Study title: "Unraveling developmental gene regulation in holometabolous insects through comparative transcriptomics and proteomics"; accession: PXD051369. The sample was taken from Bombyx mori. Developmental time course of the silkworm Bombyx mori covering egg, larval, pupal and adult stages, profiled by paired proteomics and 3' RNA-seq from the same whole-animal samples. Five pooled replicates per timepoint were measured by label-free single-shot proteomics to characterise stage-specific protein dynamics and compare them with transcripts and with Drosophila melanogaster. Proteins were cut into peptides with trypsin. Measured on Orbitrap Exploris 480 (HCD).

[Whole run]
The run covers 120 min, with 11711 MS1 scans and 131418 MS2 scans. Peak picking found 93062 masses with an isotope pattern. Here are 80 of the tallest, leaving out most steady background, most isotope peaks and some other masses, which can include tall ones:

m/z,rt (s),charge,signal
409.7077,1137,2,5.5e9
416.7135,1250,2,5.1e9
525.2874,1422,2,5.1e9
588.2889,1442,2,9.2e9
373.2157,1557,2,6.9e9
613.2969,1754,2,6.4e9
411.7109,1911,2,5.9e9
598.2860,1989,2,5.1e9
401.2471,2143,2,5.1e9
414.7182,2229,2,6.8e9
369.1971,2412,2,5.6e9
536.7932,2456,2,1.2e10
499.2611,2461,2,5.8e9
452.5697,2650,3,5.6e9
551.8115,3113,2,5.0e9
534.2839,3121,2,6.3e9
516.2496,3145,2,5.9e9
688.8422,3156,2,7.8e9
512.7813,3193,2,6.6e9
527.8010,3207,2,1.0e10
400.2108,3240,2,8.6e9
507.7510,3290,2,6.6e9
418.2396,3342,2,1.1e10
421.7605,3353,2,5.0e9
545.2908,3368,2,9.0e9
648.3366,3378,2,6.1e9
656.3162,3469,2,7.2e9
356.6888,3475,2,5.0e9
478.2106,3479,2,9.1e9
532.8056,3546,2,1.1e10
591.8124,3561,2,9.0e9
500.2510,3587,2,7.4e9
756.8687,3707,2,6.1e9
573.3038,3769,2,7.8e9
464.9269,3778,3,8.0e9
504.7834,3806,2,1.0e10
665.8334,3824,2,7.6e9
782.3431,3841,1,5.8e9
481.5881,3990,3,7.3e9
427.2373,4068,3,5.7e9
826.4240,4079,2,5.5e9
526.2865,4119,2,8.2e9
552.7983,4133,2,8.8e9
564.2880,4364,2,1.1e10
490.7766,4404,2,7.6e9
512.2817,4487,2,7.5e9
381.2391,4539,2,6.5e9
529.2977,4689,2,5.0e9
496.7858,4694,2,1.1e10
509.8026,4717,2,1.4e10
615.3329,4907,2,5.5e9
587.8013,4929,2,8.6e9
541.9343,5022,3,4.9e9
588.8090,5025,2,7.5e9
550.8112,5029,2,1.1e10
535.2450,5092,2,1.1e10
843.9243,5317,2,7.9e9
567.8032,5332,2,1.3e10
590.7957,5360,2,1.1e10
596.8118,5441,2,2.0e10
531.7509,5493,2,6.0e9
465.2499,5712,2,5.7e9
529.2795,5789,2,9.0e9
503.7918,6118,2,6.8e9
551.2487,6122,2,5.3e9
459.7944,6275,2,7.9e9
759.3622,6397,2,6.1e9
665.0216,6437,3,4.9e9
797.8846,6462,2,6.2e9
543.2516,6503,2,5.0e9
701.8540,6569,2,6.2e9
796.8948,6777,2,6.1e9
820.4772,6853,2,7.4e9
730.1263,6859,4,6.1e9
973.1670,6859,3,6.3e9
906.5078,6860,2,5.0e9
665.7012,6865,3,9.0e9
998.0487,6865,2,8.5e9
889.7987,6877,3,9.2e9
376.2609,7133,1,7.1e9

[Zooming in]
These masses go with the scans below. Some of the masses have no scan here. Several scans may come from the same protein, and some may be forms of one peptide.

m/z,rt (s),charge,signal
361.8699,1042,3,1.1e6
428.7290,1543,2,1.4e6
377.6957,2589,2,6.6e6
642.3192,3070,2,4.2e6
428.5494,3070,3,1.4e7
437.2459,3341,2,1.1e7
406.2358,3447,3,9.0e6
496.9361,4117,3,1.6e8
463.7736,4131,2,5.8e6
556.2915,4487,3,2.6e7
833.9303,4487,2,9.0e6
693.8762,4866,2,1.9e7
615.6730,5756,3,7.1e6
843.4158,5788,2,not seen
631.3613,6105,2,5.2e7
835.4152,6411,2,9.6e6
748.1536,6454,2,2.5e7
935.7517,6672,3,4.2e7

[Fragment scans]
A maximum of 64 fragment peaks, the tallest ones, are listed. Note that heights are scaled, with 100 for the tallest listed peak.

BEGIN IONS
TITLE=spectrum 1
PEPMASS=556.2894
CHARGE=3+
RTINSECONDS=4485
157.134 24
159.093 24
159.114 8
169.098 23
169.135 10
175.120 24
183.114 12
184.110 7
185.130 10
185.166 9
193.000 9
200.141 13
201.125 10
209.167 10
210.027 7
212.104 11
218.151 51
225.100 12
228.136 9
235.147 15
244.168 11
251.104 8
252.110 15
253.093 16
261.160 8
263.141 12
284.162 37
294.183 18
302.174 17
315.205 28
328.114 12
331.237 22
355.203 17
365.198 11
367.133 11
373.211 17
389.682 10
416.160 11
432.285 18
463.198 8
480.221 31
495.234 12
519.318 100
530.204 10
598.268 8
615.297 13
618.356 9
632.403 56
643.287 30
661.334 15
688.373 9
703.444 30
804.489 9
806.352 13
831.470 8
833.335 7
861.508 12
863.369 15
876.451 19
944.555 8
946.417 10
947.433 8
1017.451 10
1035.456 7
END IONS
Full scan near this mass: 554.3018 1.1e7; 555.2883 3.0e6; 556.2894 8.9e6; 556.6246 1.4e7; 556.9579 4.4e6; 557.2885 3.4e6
Likeliest peptide: INHDYYGTAISTLAK (prob. 99%)
Interpreted peaks:
- y2, 218.151
- y3, 331.237
- y4, 432.285
- y5, 519.318
- y6, 632.403
- y7, 703.444
- y8, 804.489
- y9, 861.508
- b2, 228.136
- b3, 365.198
- b4, 480.221
- b5, 643.287
- b6, 806.352
- b7, 863.369
- b9, 1035.456
- y2-NH3, 201.125
- b4-NH3, 463.198
- b8-H2O, 946.417
- b9-H2O, 1017.451
- a2, 200.141
- a5, 615.297
- int(AI-CO), 157.134
- int(AI), 185.130
- int(HD-CO), 225.100
- int(NH), 252.110
- int(HD), 253.093
- int(IST-H2O), 284.162
- int(IST), 302.174
- int(TAIS), 373.211
- int(HDY), 416.160
- int(NHDY), 530.204

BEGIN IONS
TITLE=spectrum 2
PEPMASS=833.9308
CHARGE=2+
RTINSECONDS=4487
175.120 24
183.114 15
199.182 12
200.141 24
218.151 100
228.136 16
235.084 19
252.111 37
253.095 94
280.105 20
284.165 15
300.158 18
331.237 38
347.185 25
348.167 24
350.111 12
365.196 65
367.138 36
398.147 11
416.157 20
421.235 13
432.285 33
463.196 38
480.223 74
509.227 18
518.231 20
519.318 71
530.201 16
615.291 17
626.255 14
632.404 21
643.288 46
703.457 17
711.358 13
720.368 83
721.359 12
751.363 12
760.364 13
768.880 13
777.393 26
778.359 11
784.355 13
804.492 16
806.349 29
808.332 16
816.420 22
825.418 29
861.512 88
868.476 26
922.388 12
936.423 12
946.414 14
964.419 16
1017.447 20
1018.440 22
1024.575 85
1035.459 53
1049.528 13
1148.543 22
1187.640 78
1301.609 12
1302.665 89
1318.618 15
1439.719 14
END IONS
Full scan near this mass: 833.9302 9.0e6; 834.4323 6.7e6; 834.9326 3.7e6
Same neutral mass as scan 1, in a different charge state and at about the same time. Recurring here: scan 1's b9, y2, y3, y4, y5, y6, y8 and y9.
Likeliest peptide: INHDYYGTAISTLAK (prob. 99%)
Interpreted peaks:
- y2, 218.151
- y3, 331.237
- y4, 432.285
- y5, 519.318
- y6, 632.404
- y8, 804.492
- y9, 861.512
- y10, 1024.575
- y11, 1187.640
- y12, 1302.665
- y13, 1439.719
- y13++, 720.368
- y14++, 777.393
- b2, 228.136
- b3, 365.196
- b4, 480.223
- b5, 643.288
- b6, 806.349
- b8, 964.419
- b9, 1035.459
- b9++, 518.231
- b10, 1148.543
- y13-H2O++, 711.358
- y14-NH3++, 768.880
- b3-H2O, 347.185
- b3-NH3, 348.167
- b4-NH3, 463.196
- b5-NH3, 626.255
- b8-H2O, 946.414
- b9-H2O, 1017.447
- b9-NH3, 1018.440
- b9-H2O++, 509.227
- b12-H2O, 1318.618
- a2, 200.141
- a5, 615.291
- a6, 778.359
- a8, 936.423
- precursor-NH3++, 825.418
- int(NH), 252.111
- int(HD), 253.095
- int(NHD), 367.138
- int(HDY), 416.157
- int(NHDY), 530.201

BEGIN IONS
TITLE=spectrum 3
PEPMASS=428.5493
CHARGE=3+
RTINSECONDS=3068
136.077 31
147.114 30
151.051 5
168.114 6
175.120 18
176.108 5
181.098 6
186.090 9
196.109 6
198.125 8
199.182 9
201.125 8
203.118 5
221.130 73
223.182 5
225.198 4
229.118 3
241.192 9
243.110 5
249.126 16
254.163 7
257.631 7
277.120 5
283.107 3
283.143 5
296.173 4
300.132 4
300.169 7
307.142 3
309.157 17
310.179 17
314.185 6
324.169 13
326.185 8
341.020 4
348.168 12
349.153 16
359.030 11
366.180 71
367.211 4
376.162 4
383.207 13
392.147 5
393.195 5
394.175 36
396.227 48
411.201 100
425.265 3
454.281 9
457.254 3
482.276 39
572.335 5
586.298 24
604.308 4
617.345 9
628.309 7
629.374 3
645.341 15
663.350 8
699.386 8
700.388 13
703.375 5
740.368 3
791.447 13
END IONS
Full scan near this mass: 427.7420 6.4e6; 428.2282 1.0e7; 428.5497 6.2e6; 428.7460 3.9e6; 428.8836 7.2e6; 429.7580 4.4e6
Likeliest peptide: TFEDPRVEYK (prob. 90%)
Interpreted peaks:
- y1, 147.114
- y2, 310.179
- y6, 791.447
- y6++, 396.227
- b2, 249.126
- a2, 221.130
- int(FED), 392.147
- int(PRVE), 482.276
- int(PRVEY), 645.341
- Imm-Y, 136.077

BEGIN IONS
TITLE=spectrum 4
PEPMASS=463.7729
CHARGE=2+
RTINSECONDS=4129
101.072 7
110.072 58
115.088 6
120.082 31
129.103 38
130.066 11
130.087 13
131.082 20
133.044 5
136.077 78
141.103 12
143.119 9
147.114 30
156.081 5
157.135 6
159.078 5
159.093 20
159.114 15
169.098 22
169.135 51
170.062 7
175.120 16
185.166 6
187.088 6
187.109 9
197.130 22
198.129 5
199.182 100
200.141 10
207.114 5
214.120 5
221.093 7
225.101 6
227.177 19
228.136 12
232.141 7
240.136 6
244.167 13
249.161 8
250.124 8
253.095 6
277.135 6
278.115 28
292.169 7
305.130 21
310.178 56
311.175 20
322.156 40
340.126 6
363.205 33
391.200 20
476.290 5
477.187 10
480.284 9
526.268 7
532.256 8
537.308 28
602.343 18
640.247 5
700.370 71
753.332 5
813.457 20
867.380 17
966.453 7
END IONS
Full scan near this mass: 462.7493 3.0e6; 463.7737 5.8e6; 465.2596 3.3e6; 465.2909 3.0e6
Likeliest peptide: LLYGGIYK (prob. 99%)
Interpreted peaks:
- y1, 147.114
- y2, 310.178
- y4, 480.284
- y5, 537.308
- y6, 700.370
- y7, 813.457
- b2, 227.177
- y1-H2O, 129.103
- y1-NH3, 130.087
- y2-H2O, 292.169
- a2, 199.182
- int(GGI), 228.136
- int(YGG), 278.115
- int(LYGG), 391.200
- Imm-Y, 136.077

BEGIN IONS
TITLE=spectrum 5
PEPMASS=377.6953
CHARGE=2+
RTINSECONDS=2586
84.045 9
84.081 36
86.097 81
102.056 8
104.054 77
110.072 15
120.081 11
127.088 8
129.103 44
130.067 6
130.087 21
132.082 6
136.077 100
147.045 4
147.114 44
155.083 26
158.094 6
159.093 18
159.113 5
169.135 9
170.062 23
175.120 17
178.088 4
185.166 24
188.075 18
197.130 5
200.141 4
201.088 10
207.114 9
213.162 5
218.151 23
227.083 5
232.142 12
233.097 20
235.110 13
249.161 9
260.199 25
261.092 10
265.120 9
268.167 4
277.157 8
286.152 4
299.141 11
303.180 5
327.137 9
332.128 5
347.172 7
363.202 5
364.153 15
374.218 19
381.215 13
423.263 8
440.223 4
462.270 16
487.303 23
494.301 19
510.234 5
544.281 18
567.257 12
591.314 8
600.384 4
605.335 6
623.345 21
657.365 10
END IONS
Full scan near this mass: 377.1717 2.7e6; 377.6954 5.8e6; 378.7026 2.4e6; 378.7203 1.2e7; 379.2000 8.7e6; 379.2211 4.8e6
Likeliest peptide: no confident match

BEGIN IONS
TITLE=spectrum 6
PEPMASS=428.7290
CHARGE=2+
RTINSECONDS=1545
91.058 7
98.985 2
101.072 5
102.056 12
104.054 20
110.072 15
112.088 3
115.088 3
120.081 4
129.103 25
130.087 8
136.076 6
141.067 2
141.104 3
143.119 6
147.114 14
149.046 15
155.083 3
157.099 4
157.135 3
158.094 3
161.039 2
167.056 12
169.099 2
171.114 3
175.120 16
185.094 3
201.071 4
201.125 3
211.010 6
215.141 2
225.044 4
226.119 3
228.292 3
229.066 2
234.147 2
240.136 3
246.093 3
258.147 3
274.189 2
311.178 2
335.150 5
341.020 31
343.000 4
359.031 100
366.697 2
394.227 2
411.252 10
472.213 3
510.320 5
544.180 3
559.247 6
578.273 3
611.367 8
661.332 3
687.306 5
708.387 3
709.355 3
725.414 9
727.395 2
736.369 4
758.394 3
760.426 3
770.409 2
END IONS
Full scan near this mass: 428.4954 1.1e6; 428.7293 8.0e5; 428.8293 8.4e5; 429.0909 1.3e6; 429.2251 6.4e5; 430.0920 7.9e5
Likeliest peptide: MNTVHVR (prob. 99%)
Interpreted peaks:
- y1, 175.120
- y2, 274.189
- y3, 411.252
- y4, 510.320
- y5, 611.367
- y6, 725.414
- b2, 246.093
- y1-NH3, 158.094
- y3-NH3, 394.227
- y6-NH3, 708.387
- b2-NH3, 229.066
- Imm-M, 104.054
- Imm-H, 110.072
- Imm-R-NH3, 112.088

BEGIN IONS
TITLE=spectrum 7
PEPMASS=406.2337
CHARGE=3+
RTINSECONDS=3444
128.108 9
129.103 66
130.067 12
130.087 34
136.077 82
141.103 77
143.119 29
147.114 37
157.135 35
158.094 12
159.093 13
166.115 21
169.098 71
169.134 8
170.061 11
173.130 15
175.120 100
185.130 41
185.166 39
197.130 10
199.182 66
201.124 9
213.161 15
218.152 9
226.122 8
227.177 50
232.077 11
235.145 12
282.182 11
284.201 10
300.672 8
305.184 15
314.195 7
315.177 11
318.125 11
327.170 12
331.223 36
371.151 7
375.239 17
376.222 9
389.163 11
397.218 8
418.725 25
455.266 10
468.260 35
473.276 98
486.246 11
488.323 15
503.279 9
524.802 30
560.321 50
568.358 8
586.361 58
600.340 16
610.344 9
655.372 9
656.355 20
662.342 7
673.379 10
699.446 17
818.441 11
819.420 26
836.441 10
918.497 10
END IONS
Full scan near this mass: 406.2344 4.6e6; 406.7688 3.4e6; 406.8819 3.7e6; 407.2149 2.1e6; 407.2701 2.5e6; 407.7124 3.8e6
Likeliest peptide: PAIVYGIGDRR (prob. 99%)
Interpreted peaks:
- y1, 175.120
- y2, 331.223
- y2++, 166.115
- y6, 673.379
- y7, 836.441
- y7++, 418.725
- y8++, 468.260
- y9++, 524.802
- y10++, 560.321
- b2, 169.098
- b3, 282.182
- y1-NH3, 158.094
- y2-NH3, 314.195
- y4-NH3, 486.246
- y6-H2O, 655.372
- y6-NH3, 656.355
- y7-NH3, 819.420
- a2, 141.103
- int(AI-CO), 157.135
- int(AI), 185.130
- int(IV-CO), 185.166
- int(IV), 213.161
- int(AIV), 284.201
- Imm-Y, 136.077

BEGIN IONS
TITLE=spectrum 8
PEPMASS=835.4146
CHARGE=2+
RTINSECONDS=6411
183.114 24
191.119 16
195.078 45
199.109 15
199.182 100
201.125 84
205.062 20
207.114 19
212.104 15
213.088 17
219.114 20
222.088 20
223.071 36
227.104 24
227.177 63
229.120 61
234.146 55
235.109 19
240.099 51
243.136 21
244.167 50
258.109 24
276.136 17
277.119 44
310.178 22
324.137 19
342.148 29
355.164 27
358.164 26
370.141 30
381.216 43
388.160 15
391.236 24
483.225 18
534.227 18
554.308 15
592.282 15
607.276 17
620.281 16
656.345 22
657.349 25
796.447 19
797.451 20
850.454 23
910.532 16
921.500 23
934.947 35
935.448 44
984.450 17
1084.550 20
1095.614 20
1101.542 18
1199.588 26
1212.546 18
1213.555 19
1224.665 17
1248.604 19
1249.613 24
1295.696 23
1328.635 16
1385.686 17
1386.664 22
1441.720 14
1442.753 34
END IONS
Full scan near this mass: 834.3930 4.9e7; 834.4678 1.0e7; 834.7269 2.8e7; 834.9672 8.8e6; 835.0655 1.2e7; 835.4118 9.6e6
Likeliest peptide: EVLEDYASMQLFPK (prob. 98%)
Interpreted peaks:
- y2, 244.167
- y3, 391.236
- y7, 850.454
- y8, 921.500
- y9, 1084.550
- y10, 1199.588
- y11, 1328.635
- y12, 1441.720
- b2, 229.120
- a2, 201.125

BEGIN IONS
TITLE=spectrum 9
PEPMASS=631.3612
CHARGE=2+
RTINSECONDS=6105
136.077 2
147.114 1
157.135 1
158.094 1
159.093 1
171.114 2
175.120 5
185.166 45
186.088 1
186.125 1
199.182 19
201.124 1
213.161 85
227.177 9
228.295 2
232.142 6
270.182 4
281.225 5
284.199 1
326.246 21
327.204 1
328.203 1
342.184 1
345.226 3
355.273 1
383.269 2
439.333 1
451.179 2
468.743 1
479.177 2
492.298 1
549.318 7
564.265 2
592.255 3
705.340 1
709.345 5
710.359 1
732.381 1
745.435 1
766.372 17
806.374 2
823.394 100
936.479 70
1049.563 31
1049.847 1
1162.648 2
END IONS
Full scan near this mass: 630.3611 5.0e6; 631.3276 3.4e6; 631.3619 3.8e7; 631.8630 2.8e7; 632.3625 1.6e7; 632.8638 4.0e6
Likeliest peptide: VLILGGC(cam)GFIGR (prob. 99%)
Interpreted peaks:
- y1, 175.120
- y2, 232.142
- y3, 345.226
- y4, 492.298
- y5, 549.318
- y6, 709.345
- y7, 766.372
- y8, 823.394
- y9, 936.479
- y9++, 468.743
- y10, 1049.563
- y11, 1162.648
- b2, 213.161
- b3, 326.246
- b4, 439.333
- y1-NH3, 158.094
- y3-NH3, 328.203
- y8-NH3, 806.374
- a2, 185.166
- int(LG), 171.114
- int(LI-CO), 199.182
- int(LI), 227.177
- int(ILG), 284.199

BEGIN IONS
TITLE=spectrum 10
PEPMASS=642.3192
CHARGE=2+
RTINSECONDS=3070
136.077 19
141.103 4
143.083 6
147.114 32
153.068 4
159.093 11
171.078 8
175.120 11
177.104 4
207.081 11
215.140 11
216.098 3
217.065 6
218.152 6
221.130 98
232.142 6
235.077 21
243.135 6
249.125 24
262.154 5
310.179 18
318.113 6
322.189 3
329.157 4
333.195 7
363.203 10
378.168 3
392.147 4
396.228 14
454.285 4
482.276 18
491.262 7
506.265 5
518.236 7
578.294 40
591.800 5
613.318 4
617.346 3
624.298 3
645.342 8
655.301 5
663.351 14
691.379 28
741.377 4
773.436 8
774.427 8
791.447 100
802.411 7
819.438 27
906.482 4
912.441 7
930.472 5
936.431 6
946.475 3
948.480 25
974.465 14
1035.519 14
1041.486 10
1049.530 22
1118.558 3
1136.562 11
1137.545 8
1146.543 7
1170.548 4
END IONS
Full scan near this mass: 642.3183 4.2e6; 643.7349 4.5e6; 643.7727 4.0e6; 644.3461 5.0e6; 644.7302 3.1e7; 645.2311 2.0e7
Same neutral mass as scan 3, at another charge and at about the same time. Recurring here: scan 3's b2, y1, y2, y6 and y6++.
Likeliest peptide: TFEDPRVEYK (prob. 99%)
Interpreted peaks:
- y1, 147.114
- y2, 310.179
- y6, 791.447
- y6++, 396.228
- y7, 906.482
- y8, 1035.519
- y9++, 591.800
- b2, 249.125
- b3, 378.168
- b8, 974.465
- y6-H2O, 773.436
- y6-NH3, 774.427
- a2, 221.130
- a8, 946.475
- int(FED), 392.147
- int(PRVE), 482.276
- int(PRVEY), 645.342
- Imm-Y, 136.077
Probable co-eluting peptide: LEEGNQYQFR, charge 2, m/z 642.31; its peaks: y1 175.120, b2 243.135, y2 322.189, y4 613.318, y5 741.377, y7 912.441, y8 1041.486

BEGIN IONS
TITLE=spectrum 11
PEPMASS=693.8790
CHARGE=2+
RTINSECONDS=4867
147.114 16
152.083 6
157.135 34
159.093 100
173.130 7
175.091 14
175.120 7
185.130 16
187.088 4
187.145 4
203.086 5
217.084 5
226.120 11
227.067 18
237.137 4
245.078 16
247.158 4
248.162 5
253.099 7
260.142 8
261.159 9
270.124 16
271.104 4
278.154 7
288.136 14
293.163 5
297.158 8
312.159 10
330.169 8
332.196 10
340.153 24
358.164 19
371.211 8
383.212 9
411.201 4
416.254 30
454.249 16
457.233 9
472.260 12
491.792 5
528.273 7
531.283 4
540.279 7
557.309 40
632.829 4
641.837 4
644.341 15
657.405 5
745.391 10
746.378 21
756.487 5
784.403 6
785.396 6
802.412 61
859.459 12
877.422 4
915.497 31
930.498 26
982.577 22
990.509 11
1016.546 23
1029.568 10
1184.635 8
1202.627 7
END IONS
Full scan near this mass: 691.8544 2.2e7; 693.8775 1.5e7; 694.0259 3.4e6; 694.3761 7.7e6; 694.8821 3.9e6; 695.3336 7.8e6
Likeliest peptide: AIWTLGTSPQANK (prob. 99%)
Interpreted peaks:
- y1, 147.114
- y2, 261.159
- y3, 332.196
- y5, 557.309
- y6, 644.341
- y7, 745.391
- y8, 802.412
- y9, 915.497
- y10, 1016.546
- y11, 1202.627
- b2, 185.130
- b3, 371.211
- b4, 472.260
- y5-NH3, 540.279
- y8-H2O, 784.403
- b4-H2O, 454.249
- a2, 157.135
- int(PQ), 226.120
- int(WT-CO), 260.142
- int(WT-H2O), 270.124
- int(WT), 288.136
- int(PQA), 297.158
- int(PQAN), 411.201
- Imm-W, 159.093

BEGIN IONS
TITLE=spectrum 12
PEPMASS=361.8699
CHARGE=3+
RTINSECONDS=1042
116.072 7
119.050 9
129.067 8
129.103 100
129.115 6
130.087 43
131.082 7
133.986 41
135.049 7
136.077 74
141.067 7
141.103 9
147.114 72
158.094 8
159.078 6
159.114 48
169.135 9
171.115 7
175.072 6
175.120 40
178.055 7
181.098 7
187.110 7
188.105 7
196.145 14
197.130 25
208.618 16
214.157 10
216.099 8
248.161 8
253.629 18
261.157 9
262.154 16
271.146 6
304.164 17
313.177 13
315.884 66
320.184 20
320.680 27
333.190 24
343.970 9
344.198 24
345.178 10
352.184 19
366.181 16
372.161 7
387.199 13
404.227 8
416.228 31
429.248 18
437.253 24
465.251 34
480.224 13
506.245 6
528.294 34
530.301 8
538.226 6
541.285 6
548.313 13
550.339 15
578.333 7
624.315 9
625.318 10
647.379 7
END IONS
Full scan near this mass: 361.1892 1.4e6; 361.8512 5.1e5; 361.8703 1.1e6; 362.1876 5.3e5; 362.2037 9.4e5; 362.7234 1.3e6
Likeliest peptide: unidentified

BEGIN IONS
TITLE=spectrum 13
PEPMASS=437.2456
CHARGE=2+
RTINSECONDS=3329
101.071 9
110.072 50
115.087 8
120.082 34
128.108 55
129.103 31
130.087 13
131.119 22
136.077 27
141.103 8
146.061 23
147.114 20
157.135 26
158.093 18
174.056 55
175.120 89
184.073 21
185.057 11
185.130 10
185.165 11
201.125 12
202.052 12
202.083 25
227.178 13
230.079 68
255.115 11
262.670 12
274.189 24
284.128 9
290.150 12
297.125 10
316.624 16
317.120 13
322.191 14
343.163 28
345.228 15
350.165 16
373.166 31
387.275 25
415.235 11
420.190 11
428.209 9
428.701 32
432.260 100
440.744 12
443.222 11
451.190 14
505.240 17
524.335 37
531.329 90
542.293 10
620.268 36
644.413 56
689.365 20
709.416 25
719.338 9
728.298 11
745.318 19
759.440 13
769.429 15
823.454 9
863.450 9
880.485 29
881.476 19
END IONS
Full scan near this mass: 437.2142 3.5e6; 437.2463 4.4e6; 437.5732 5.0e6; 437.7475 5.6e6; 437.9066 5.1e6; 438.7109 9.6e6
Likeliest peptide: NDLVSGLR (prob. 99%)
Interpreted peaks:
- y1, 175.120
- y3, 345.228
- y4, 432.260
- y5, 531.329
- y6, 644.413
- y7, 759.440
- b2, 230.079
- b3, 343.163
- y1-NH3, 158.093
- y4-NH3, 415.235
- a2, 202.083

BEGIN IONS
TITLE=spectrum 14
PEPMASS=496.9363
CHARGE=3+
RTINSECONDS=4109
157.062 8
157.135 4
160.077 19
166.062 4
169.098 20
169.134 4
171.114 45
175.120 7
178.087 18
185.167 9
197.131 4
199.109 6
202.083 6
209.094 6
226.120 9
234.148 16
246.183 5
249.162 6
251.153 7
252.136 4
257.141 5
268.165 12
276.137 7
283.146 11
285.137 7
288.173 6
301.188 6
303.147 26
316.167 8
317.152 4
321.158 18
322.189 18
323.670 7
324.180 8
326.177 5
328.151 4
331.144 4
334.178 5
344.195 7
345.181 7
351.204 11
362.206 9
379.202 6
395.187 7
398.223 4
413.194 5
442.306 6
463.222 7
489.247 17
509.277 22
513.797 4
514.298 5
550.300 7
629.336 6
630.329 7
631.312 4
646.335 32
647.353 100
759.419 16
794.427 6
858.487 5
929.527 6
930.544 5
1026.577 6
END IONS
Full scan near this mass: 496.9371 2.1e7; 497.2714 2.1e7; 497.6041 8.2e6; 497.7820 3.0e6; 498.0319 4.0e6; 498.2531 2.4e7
Likeliest peptide: unassigned

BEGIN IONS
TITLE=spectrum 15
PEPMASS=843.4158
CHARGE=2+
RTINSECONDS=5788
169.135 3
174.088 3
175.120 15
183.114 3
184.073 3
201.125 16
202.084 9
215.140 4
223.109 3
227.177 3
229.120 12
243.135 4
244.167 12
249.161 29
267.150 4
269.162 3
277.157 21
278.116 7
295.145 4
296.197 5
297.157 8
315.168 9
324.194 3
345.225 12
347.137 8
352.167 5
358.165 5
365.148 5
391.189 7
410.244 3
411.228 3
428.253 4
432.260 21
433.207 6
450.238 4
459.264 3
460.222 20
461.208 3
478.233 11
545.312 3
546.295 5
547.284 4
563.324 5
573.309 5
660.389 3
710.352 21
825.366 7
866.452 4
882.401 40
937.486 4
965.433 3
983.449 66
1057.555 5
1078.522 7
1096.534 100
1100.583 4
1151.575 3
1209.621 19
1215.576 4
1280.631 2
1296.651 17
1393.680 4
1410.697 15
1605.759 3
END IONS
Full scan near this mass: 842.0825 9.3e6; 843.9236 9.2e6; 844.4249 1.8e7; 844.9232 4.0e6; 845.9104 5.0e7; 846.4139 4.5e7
Relative to scan 8, the neutral mass is about 16.00 Da heavier. Shared peaks include that scan's b2 and y2. Moved by the same mass: scan 8's y7 to 866.452, y8 to 937.486, y10 to 1215.576.
Likeliest peptide: EVLEDYASM(ox)QLFPK (prob. 90%)
Interpreted peaks:
- y2, 244.167
- y7, 866.452
- y8, 937.486
- y10, 1215.576
- b2, 229.120
- y10-CH4SO, 1151.575
- y11-CH4SO, 1280.631
- b3-H2O, 324.194
- a2, 201.125
Probable co-eluting peptide: LYNSILTGDYDSAVR, charge 2, m/z 843.92; its peaks: y1 175.120, b2 277.157, y3 345.225, y4 432.260, b4 478.233, y5 547.284, y6 710.352, y8 882.401, y9 983.449, y10 1096.534, y11 1209.621, y12 1296.651, y13 1410.697

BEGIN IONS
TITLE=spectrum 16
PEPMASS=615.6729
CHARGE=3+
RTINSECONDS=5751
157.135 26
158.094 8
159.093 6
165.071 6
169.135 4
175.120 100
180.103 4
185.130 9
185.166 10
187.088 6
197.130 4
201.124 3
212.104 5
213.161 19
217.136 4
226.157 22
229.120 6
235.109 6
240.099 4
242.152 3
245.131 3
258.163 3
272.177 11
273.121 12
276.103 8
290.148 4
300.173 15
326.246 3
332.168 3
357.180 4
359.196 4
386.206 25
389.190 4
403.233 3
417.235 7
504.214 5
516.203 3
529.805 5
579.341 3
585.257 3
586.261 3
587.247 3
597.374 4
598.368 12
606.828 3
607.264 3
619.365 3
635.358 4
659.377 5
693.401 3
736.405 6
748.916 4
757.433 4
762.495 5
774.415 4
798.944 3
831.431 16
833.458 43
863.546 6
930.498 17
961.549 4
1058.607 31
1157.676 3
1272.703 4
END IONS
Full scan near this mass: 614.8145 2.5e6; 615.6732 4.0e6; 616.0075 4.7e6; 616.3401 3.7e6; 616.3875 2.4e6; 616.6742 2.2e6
Likeliest peptide: ALM(ox)QLDVPKPTAELFR (prob. 99%)
Interpreted peaks:
- y1, 175.120
- y5, 635.358
- y6, 736.405
- y7, 833.458
- y7++, 417.235
- y8, 961.549
- y9, 1058.607
- y9++, 529.805
- y10, 1157.676
- y10++, 579.341
- y11, 1272.703
- y12++, 693.401
- y13++, 757.433
- b2, 185.130
- b3, 332.168
- y1-NH3, 158.094
- y13-NH3++, 748.916
- a2, 157.135
- int(VP-CO), 169.135
- int(VP), 197.130
- int(LD-CO), 201.124
- int(PK), 226.157
- int(LD), 229.120
- int(QL), 242.152
- int(M(ox)Q), 276.103
- int(QLD), 357.180
- int(LM(ox)Q), 389.190
- int(M(ox)QLD), 504.214

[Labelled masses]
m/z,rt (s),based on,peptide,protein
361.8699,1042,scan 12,no label,-
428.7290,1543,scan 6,MNTVHVR,UDP-galactose 4-epimerase (Q2F5U7)
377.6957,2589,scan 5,no label,-
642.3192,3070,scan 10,TFEDPRVEYK,UDP-galactose 4-epimerase (Q2F5U7)
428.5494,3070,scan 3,TFEDPRVEYK,UDP-galactose 4-epimerase (Q2F5U7)
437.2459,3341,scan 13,NDLVSGLR,UDP-galactose 4-epimerase (Q2F5U7)
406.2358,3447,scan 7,PAIVYGIGDRR,UDP-galactose 4-epimerase (Q2F5U7)
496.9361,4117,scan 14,no label,-
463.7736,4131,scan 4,LLYGGIYK,UDP-galactose 4-epimerase (Q2F5U7)
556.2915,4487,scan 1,INHDYYGTAISTLAK,UDP-galactose 4-epimerase (Q2F5U7)
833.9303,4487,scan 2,INHDYYGTAISTLAK,UDP-galactose 4-epimerase (Q2F5U7)
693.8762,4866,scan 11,AIWTLGTSPQANK,UDP-galactose 4-epimerase (Q2F5U7)
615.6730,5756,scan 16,ALM(ox)QLDVPKPTAELFR,UDP-galactose 4-epimerase (Q2F5U7)
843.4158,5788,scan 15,EVLEDYASM(ox)QLFPK,UDP-galactose 4-epimerase (Q2F5U7)
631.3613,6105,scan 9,VLILGGC(cam)GFIGR,UDP-galactose 4-epimerase (Q2F5U7)
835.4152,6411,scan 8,EVLEDYASMQLFPK,UDP-galactose 4-epimerase (Q2F5U7)
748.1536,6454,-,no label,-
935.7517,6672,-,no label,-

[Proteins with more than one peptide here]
- Scans 1, 2, 3, 4, 6, 7, 8, 9, 10, 11, 13, 15 and 16: 10 peptides of UDP-galactose 4-epimerase (692916, Q2F5U7). These scans cover residues 13-24, 33-40, 59-68, 183-193, 199-206, 222-228, 233-245, 271-285 and 340-369 of its 384 residues.